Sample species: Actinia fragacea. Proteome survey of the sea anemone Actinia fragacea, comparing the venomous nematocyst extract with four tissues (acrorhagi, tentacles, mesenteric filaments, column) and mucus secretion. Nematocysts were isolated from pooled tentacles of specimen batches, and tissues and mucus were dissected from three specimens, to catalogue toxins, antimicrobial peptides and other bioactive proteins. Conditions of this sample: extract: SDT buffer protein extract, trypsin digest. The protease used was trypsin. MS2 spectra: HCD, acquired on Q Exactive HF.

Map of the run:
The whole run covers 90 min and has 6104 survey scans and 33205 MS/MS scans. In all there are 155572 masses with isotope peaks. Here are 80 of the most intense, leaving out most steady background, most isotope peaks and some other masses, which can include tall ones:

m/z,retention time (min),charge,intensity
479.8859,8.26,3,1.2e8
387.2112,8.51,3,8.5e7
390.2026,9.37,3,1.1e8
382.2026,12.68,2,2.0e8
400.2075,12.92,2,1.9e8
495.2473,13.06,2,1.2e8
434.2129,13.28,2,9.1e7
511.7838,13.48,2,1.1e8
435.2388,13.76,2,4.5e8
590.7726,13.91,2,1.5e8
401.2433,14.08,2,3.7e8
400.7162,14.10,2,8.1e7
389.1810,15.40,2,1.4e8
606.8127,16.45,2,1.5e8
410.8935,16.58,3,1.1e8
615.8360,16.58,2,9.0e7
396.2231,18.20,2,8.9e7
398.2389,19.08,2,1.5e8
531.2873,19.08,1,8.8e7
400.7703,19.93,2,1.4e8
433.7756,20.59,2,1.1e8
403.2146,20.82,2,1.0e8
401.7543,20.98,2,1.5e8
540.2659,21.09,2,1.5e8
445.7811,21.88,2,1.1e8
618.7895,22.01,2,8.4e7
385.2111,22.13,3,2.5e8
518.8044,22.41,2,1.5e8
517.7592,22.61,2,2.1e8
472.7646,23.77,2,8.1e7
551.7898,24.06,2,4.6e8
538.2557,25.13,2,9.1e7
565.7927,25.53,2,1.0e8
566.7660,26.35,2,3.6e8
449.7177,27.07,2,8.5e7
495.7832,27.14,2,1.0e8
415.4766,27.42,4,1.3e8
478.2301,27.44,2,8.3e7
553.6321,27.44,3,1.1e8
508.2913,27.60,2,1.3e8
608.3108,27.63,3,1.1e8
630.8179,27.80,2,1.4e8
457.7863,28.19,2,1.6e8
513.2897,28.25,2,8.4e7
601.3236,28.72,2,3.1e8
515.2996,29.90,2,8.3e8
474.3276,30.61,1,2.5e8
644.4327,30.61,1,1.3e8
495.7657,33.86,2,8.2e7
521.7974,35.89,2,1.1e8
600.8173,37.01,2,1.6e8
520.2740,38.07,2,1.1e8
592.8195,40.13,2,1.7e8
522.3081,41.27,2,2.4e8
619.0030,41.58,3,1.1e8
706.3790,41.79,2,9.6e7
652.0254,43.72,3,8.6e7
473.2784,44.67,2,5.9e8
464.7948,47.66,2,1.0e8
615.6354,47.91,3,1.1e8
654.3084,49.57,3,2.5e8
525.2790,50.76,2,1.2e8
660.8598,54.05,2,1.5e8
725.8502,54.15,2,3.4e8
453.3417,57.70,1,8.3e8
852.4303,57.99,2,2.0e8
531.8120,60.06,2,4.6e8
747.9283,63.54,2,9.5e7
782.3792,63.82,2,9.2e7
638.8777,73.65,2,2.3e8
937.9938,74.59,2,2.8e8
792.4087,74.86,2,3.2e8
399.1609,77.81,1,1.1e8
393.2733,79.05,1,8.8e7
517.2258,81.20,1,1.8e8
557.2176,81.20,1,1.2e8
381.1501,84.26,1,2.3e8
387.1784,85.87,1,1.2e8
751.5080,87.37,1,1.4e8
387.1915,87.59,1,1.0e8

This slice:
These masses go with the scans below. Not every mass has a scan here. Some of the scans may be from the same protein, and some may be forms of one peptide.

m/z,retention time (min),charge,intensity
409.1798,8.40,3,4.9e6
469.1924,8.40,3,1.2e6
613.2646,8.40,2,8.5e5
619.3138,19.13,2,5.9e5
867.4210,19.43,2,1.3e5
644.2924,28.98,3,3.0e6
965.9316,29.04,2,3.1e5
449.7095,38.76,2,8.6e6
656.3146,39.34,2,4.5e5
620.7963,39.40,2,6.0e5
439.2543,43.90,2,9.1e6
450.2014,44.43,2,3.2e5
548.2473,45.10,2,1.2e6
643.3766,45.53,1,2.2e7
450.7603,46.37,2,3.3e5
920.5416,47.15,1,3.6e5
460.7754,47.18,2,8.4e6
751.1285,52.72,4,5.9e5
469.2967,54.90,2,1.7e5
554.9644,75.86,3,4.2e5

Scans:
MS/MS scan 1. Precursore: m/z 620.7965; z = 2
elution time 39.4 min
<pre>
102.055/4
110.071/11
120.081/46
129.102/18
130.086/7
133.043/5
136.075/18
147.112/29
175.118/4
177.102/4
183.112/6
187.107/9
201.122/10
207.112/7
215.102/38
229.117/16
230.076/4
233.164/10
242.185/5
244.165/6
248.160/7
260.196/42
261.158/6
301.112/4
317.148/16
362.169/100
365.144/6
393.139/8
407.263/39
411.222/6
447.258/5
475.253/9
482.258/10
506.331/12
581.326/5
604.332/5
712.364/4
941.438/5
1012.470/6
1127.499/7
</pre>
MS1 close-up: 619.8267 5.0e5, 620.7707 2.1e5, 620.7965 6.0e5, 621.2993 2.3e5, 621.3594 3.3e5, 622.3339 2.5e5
Annotated peaks: 147.11: y1 +K, 248.16: y2 +T, 411.22: y3 +Y, 482.26: y4 +A, 581.33: y5 +V, 712.36: y6 +M, 941.44: y8 +ND, 1012.47: y9 +A, 1127.50: y10 +D, 229.12: b2 +ID, 129.10: y1-H2O, 130.09: y1-NH3, 201.12: a2, 301.11: internal-DAN, 136.08: imm Y
Suggested sequence: IDANDMVAYTK - 0.99

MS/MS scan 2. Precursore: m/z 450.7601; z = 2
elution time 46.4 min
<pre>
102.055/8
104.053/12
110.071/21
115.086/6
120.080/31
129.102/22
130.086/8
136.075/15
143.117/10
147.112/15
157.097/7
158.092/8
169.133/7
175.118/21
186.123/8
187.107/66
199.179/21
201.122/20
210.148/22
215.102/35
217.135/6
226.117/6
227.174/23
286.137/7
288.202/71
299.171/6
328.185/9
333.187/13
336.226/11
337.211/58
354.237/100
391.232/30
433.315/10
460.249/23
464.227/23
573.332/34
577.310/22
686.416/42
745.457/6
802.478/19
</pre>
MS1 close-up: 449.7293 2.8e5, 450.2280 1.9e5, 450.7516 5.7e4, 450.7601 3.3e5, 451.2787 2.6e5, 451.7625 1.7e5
Annotated peaks: 175.12: y1 +R, 288.20: y2 +I, 460.25: y4 +GD, 573.33: y5 +L, 686.42: y6 +L, 215.10: b2 +DV, 328.19: b3 +L, 158.09: y1-NH3, 187.11: a2, 286.14: internal-LGD
Suggested sequence: DVLLGDIR - 0.95

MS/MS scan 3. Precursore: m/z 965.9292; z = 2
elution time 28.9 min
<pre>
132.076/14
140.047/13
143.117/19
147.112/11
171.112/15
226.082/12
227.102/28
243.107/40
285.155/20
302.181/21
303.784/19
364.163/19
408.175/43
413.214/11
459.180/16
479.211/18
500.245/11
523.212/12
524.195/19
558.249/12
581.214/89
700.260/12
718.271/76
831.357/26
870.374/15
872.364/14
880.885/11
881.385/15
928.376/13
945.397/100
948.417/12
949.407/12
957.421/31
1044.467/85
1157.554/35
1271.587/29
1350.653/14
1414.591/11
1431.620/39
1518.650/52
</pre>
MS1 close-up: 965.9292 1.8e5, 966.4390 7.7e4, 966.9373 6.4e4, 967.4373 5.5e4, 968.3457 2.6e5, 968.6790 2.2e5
Annotated peaks: 147.11: y1 +K, 364.16: y3 +GC[Carbamidomethyl], 524.20: y4 +C[Carbamidomethyl], 581.21: y5 +G, 718.27: y6 +H, 831.36: y7 +L, 945.40: y8 +N, 1044.47: y9 +V, 1157.55: y10 +L, 1271.59: y11 +N, 1431.62: y12 +C[Carbamidomethyl], 1518.65: y13 +S, 880.89: y15^2+ +NQ, 171.11: b2 +GL, 285.16: b3 +N, 413.21: b4 +Q, 500.25: b5 +S, 1350.65: b12, 928.38: y8-NH3, 1414.59: y12-NH3, 872.36: y15-NH3^2+, 870.37: b8-NH3, 143.12: a2, 957.42: p-NH3^2+, 243.11: internal-NQ, 881.39: y15^2+ 13C
Suggested sequence: GLNQSC[Carbamidomethyl]NLVNLHGC[Carbamidomethyl]GC[Carbamidomethyl]K - 0.90

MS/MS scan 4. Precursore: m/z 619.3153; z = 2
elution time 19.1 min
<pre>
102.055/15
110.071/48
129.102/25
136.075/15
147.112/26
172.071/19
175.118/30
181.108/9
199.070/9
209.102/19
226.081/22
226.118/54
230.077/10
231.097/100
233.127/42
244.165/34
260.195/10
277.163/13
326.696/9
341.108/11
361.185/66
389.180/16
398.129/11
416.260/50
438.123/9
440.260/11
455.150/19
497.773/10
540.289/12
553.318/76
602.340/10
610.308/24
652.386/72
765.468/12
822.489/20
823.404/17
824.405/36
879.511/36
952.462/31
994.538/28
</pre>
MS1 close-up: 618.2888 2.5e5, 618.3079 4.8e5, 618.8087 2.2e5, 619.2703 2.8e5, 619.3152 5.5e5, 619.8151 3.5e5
Annotated peaks: 175.12: y1 +R, 416.26: y4 +GAI, 553.32: y5 +H, 652.39: y6 +V, 326.70: y6^2+, 765.47: y7 +I, 822.49: y8 +G, 879.51: y9 +G, 440.26: y9^2+, 994.54: y10 +D, 497.77: y10^2+, 226.08: b2-H2O, 341.11: b3-H2O, 398.13: b4-H2O, 455.15: b5-H2O, 102.06: a1, 610.31: p-H2O^2+, 230.08: internal-ND, 110.07: imm H
Suggested sequence: ENDGGIVHGAIR - 0.99

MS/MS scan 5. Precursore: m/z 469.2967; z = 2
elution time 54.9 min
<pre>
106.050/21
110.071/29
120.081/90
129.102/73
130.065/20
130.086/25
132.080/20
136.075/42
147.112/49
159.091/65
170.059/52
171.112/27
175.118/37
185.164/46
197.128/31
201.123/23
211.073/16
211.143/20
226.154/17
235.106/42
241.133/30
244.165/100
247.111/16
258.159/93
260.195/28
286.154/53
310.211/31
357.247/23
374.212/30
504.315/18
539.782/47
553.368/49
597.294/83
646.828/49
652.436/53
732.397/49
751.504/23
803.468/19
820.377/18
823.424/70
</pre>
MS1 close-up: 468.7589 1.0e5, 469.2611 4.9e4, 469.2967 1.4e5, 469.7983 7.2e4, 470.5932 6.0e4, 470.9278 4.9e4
Annotated peaks: 147.11: y1 +K, 244.17: y2 +P, 357.25: y3 +L, 553.37: y5 +PV, 652.44: y6 +V, 751.50: y7 +V, 286.15: b2 +WV, 129.10: y1-H2O, 130.09: y1-NH3, 226.15: y2-H2O, 258.16: a2, 310.21: internal-PVL, 159.09: imm W
Suggested sequence: WVVPVLPK - 0.99

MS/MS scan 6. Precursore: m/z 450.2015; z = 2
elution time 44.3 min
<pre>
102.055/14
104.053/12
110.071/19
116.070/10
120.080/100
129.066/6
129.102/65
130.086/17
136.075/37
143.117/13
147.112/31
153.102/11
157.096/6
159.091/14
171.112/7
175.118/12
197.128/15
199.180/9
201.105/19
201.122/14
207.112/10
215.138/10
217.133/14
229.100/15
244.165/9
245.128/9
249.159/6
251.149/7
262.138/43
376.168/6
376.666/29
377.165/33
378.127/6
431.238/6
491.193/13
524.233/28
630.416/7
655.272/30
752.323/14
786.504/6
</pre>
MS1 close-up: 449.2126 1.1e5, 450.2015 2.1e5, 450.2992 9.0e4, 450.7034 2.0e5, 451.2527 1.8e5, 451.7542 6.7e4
Annotated peaks: 147.11: y1 +K, 262.14: y2 +D, 377.17: y3 +N[Deamidated], 524.23: y4 +F, 655.27: y5 +M, 752.32: y6 +P, 376.67: y6^2+, 245.13: b2 +FP, 376.17: b3 +M, 129.10: y1-H2O, 130.09: y1-NH3, 217.13: a2, 201.11: internal-PM-CO, 229.10: internal-PM, 378.13: internal-FN[Deamidated]D, 491.19: internal-PMFN[Deamidated], 104.05: imm M, 120.08: imm F
Suggested sequence: FPMFN[Deamidated]DK - 0.99

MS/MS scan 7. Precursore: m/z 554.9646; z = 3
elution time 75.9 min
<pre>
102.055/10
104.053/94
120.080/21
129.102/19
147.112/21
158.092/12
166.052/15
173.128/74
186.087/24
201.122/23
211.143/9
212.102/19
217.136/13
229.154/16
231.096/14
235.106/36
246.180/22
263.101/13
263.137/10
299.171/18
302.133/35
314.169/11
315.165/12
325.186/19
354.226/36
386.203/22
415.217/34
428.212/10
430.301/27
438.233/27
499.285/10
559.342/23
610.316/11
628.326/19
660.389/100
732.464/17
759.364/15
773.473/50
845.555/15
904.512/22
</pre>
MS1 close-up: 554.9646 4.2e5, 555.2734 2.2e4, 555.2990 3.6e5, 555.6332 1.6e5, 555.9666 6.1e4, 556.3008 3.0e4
Annotated peaks: 147.11: y1 +K, 246.18: y2 +V, 430.30: y4 +AL, 559.34: y5 +E, 660.39: y6 +T, 773.47: y7 +I, 904.51: y8 +M, 201.12: b2 +TV, 315.17: b3 +N, 386.20: b4 +A, 499.29: b5 +I, 628.33: b6 +E, 759.36: b7 +M, 129.10: y1-H2O, 229.15: y2-NH3, 610.32: b6-H2O, 173.13: a2, 158.09: internal-NA-CO, 186.09: internal-NA, 231.10: internal-TE, 299.17: internal-NAI, 302.13: internal-TEA, 314.17: internal-AIE, 415.22: internal-ITEA, 428.21: internal-NAIE, 102.06: imm E, 104.05: imm M
Suggested sequence: TVNAIEMMITEALVK - 0.99

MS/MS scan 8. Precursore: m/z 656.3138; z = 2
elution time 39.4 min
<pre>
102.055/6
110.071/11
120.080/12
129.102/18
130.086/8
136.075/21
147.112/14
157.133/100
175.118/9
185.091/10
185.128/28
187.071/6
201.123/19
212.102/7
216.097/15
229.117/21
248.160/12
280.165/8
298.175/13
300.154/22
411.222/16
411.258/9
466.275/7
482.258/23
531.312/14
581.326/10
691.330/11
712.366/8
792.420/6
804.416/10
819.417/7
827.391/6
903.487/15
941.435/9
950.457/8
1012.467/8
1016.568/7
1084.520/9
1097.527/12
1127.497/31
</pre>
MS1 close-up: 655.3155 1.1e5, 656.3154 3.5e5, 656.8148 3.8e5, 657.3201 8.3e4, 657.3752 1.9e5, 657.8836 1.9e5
Against scan 1, this peptide measures about 71.03 Da heavier. The peaks in common include scan 1's y2, y3, y4, y5, y6, y8, y9 and y10. Shifted by that mass: scan 1's b2 to 300.15 (b3 here).
Annotated peaks: 147.11: y1 +K, 248.16: y2 +T, 411.22: y3 +Y, 482.26: y4 +A, 581.33: y5 +V, 712.37: y6 +M, 827.39: y7 +D, 941.44: y8 +N, 1012.47: y9 +A, 1127.50: y10 +D, 185.13: b2 +AI, 300.15: b3 +D, 129.10: y1-H2O, 130.09: y1-NH3, 157.13: a2, 187.07: internal-DA, 201.12: internal-ID-CO, 229.12: internal-ID, 136.08: imm Y
Suggested sequence: AIDANDMVAYTK - 0.99

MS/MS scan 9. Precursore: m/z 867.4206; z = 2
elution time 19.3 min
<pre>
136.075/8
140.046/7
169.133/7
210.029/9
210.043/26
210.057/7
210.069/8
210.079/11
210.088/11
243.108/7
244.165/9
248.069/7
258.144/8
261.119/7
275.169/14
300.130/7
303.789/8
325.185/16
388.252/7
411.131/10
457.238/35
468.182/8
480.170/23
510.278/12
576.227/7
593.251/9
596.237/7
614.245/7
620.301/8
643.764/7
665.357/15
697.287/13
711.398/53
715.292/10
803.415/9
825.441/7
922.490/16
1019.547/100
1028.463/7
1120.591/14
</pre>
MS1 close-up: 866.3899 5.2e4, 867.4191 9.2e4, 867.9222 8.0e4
Annotated peaks: 244.17: y2 +PK, 711.40: y7, 825.44: y8 +N, 922.49: y9 +P, 1019.55: y10 +P, 510.28: y10^2+, 1120.59: y11 +T, 300.13: b4, 614.25: b7 +GEQ, 715.29: b8 +T, 468.18: b6-H2O, 596.24: b7-H2O, 697.29: b8-H2O, 243.11: internal-GGQ
Suggested sequence: GGGQGEQTPPNPPATTPK - 0.90

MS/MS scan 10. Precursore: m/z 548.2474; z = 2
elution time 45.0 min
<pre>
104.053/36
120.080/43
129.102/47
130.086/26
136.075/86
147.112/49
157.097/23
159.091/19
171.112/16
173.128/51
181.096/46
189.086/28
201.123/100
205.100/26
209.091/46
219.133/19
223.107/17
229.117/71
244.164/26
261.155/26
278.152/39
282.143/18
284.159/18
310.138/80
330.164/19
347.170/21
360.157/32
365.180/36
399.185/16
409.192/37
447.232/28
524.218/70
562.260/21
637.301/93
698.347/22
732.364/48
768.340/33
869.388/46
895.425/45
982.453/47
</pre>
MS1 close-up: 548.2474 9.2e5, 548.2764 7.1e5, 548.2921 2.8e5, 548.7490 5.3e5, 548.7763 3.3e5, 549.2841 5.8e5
Annotated peaks: 147.11: y1 +K, 278.15: y2 +M, 409.19: y3 +M, 524.22: y4 +D, 637.30: y5 +I, 768.34: y6 +M, 869.39: y7 +T, 129.10: y1-H2O, 130.09: y1-NH3, 209.09: b2-H2O, 310.14: b3-H2O, 360.16: internal-MID, 104.05: imm M
Suggested sequence: EPTMIDMMK - 0.99

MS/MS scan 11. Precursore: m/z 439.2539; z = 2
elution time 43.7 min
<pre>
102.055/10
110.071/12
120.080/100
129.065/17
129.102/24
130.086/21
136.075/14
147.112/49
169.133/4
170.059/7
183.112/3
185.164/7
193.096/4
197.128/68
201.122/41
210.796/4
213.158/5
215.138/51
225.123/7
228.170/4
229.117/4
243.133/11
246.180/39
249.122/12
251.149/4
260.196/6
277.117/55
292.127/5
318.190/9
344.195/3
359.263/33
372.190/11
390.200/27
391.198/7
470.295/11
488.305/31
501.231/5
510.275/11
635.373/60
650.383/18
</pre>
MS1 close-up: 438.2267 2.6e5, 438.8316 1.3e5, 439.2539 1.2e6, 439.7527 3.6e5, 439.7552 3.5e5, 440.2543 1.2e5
Annotated peaks: no ion series assigned
Suggested sequence: not identified

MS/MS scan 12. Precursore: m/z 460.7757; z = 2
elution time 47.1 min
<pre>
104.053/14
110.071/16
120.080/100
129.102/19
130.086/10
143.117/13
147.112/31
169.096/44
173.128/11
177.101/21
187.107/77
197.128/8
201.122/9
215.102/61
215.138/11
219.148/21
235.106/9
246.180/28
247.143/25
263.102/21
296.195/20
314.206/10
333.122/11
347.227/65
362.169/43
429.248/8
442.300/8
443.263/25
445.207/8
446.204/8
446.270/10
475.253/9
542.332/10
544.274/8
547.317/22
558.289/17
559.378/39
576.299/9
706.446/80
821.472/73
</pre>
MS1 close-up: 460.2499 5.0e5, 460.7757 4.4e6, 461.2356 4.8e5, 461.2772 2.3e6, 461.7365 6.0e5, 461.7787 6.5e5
Annotated peaks: 147.11: y1 +K, 246.18: y2 +V, 347.23: y3 +T, 559.38: y5 +VI, 706.45: y6 +F, 821.47: y7 +D, 215.10: b2 +VD, 362.17: b3 +F, 129.10: y1-H2O, 130.09: y1-NH3, 442.30: y4-H2O, 187.11: a2, 173.13: internal-TV-CO, 197.13: internal-IT-H2O, 201.12: internal-TV, 215.14: internal-IT, 219.15: internal-FV-CO, 235.11: internal-DF-CO, 247.14: internal-FV, 263.10: internal-DF, 296.20: internal-VIT-H2O, 314.21: internal-VIT, 475.25: internal-DFVI, 120.08: imm F
Suggested sequence: VDFVITVK - 0.99

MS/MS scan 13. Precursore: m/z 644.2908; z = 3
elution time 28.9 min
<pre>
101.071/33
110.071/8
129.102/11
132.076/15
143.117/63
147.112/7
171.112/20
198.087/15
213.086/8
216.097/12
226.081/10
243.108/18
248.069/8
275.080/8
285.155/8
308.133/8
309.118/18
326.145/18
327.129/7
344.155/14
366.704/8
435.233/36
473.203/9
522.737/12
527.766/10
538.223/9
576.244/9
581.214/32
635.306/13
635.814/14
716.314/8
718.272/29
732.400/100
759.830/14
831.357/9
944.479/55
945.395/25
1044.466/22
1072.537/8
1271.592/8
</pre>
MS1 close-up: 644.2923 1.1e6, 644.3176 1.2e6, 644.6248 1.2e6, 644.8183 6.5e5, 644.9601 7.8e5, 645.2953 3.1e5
Same neutral mass as scan 3, in a different charge state and at about the same time. The peaks in common include scan 3's b3, y1, y5, y6, y7, y8, y9 and y11.
Annotated peaks: 147.11: y1 +K, 581.21: y5, 718.27: y6 +H, 831.36: y7 +L, 945.40: y8 +N, 473.20: y8^2+, 1044.47: y9 +V, 522.74: y9^2+, 1271.59: y11 +NL, 716.31: y12^2+ +C[Carbamidomethyl], 759.83: y13^2+ +S, 171.11: b2 +GL, 285.16: b3 +N, 129.10: y1-H2O, 143.12: a2, 275.08: internal-GC[Carbamidomethyl]G, 101.07: imm Q, 110.07: imm H
Suggested sequence: GLNQSC[Carbamidomethyl]NLVNLHGC[Carbamidomethyl]GC[Carbamidomethyl]K - 0.99

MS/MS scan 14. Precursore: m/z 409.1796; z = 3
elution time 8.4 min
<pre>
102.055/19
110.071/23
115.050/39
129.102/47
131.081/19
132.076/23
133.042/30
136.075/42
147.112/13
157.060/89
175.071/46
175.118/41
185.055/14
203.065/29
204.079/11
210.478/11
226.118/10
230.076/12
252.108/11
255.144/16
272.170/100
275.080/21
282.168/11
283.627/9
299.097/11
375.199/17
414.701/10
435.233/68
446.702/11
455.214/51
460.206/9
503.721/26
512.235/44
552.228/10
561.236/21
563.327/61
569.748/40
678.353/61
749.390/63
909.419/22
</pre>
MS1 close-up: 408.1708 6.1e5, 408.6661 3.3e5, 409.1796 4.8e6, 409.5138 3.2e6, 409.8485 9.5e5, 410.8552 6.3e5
Annotated peaks: 175.12: y1 +R, 272.17: y2 +P, 435.23: y3 +Y, 563.33: y4 +K, 282.17: y4^2+, 678.35: y5 +D, 749.39: y6 +A, 375.20: y6^2+, 909.42: y7 +C[Carbamidomethyl], 455.21: y7^2+, 512.24: y8^2+ +N, 569.75: y9^2+ +D, 203.07: b2 +SD, 255.14: y2-NH3, 446.70: y7-NH3^2+, 503.72: y8-NH3^2+, 561.24: y9-NH3^2+, 185.06: b2-H2O, 299.10: b3-H2O, 175.07: a2, 230.08: internal-DN, 275.08: internal-NC[Carbamidomethyl], 133.04: imm C(cam), 136.08: imm Y
Suggested sequence: SDNC[Carbamidomethyl]ADKYPR - 0.99

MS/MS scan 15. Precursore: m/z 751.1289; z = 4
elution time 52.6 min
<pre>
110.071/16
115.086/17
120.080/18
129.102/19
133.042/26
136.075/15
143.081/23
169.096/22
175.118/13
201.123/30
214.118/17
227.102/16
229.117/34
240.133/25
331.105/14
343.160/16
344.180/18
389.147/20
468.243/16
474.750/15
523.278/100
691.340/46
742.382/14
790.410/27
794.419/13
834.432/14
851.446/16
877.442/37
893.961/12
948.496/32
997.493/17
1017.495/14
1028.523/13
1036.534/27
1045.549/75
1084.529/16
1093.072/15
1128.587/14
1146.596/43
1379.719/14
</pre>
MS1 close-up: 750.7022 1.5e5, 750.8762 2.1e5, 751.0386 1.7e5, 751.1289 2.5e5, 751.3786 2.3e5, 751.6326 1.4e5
Annotated peaks: 175.12: y1 +R, 794.42: y7, 851.45: y8 +G, 1128.59: y21^2+, 229.12: b2 +VE, 389.15: b3 +C[Carbamidomethyl], 201.12: a2, 110.07: imm H, 133.04: imm C(cam), 136.08: imm Y
Suggested sequence: VEC[Carbamidomethyl]STPAPIDAVVYQHLTPAGPSANIHR with an M+1 precursor - 0.55; or something else - 0.45

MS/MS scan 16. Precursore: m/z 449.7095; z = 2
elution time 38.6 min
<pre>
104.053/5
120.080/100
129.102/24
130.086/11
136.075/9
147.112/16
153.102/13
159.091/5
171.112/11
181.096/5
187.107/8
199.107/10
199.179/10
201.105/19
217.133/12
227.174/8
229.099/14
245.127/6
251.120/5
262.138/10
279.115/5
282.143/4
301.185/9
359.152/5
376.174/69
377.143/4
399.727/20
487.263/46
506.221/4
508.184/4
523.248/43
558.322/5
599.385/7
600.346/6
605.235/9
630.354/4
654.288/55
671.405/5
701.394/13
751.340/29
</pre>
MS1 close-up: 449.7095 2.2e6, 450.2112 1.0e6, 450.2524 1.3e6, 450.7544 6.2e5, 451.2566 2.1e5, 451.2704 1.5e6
Against scan 6, this peptide measures about 0.98 Da lighter. Shared peaks include that scan's b2, y1 and y2. Moved by the same mass: scan 6's y4 to 523.25, y5 to 654.29, y6 to 751.34.
Annotated peaks: 147.11: y1 +K, 262.14: y2 +D, 523.25: y4 +FN, 654.29: y5 +M, 751.34: y6 +P, 245.13: b2 +FP, 129.10: y1-H2O, 130.09: y1-NH3, 359.15: y3-NH3, 506.22: y4-NH3, 217.13: a2, 201.11: internal-PM-CO, 229.10: internal-PM, 251.12: internal-MF-CO, 279.12: internal-MF, 377.14: internal-FND, 508.18: internal-MFND, 605.24: internal-PMFND, 104.05: imm M, 120.08: imm F
Suggested sequence: FPMFNDK - 0.98

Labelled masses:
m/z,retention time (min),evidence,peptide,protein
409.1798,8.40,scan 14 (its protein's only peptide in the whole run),SDNC[Carbamidomethyl]ADKYPR,Uncharacterized protein LOC116306328 (A0A6P8IYH9) (rests on one peptide)
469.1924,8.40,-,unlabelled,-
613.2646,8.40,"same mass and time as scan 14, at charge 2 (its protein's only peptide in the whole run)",SDNC[Carbamidomethyl]ADKYPR,Uncharacterized protein LOC116306328 (A0A6P8IYH9) (rests on one peptide)
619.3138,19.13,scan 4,ENDGGIVHGAIR,dCMP deaminase (A0A6P8IAD1)
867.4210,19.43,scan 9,GGGQGEQTPPNPPATTPK,ubiquitinyl hydrolase 1 (A0A6P8H1G3)
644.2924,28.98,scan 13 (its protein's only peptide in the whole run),GLNQSC[Carbamidomethyl]NLVNLHGC[Carbamidomethyl]GC[Carbamidomethyl]K,Uncharacterized protein LOC116296196 (A0A6P8HXH3) (rests on one peptide)
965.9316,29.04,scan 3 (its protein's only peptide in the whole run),GLNQSC[Carbamidomethyl]NLVNLHGC[Carbamidomethyl]GC[Carbamidomethyl]K,Uncharacterized protein LOC116296196 (A0A6P8HXH3) (rests on one peptide)
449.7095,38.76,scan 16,FPMFNDK,Skeletal aspartic acid-rich protein 2-like isoform X1 (A0A6P8IFK8)
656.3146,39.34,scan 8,AIDANDMVAYTK,Deoxynucleoside triphosphate triphosphohydrolase SAMHD1-like (A0A6P8I7M4)
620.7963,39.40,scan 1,IDANDMVAYTK,Deoxynucleoside triphosphate triphosphohydrolase SAMHD1-like (A0A6P8I7M4)
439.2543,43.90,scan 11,unlabelled,-
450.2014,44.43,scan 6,FPMFN[Deamidated]DK,Skeletal aspartic acid-rich protein 2-like isoform X1 (A0A6P8IFK8)
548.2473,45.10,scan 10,EPTMIDMMK,Deoxynucleoside triphosphate triphosphohydrolase SAMHD1-like (A0A6P8I7M4)
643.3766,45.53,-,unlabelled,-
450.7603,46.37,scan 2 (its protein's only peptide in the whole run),DVLLGDIR,MYCBP-associated protein-like (A0A6P8IXC9) (rests on one peptide)
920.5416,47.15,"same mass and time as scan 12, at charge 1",VDFVITVK,Skeletal aspartic acid-rich protein 2-like isoform X1 (A0A6P8IFK8)
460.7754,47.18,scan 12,VDFVITVK,Skeletal aspartic acid-rich protein 2-like isoform X1 (A0A6P8IFK8)
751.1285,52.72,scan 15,VEC[Carbamidomethyl]STPAPIDAVVYQHLTPAGPSANIHR with an M+1 precursor (uncertain),"Collagen triple helix repeat-containing protein 1-like isoform X1 (A0A6P8I4T5), if the peptide is right"
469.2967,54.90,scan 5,WVVPVLPK,ubiquitinyl hydrolase 1 (A0A6P8H1G3)
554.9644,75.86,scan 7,TVNAIEMMITEALVK,Deoxynucleoside triphosphate triphosphohydrolase SAMHD1-like (A0A6P8I7M4)

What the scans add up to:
- Scans 1, 7, 8 and 10: 4 peptides of Deoxynucleoside triphosphate triphosphohydrolase SAMHD1-like (LOC116299487, A0A6P8I7M4, Actinia tenebrosa). These scans cover residues 49-63, 83-94 and 228-236 of its 260 residues.
- Scans 5 and 9: 2 peptides of ubiquitinyl hydrolase 1 (LOC116286800, A0A6P8H1G3, Actinia tenebrosa). These scans cover residues 7-24 and 84-91 of its 2528 residues.
- Scans 6, 12 and 16: 2 peptides of Skeletal aspartic acid-rich protein 2-like isoform X1 (LOC116300756, A0A6P8IFK8, Actinia tenebrosa). These scans cover residues 187-194 and 261-267 of its 322 residues.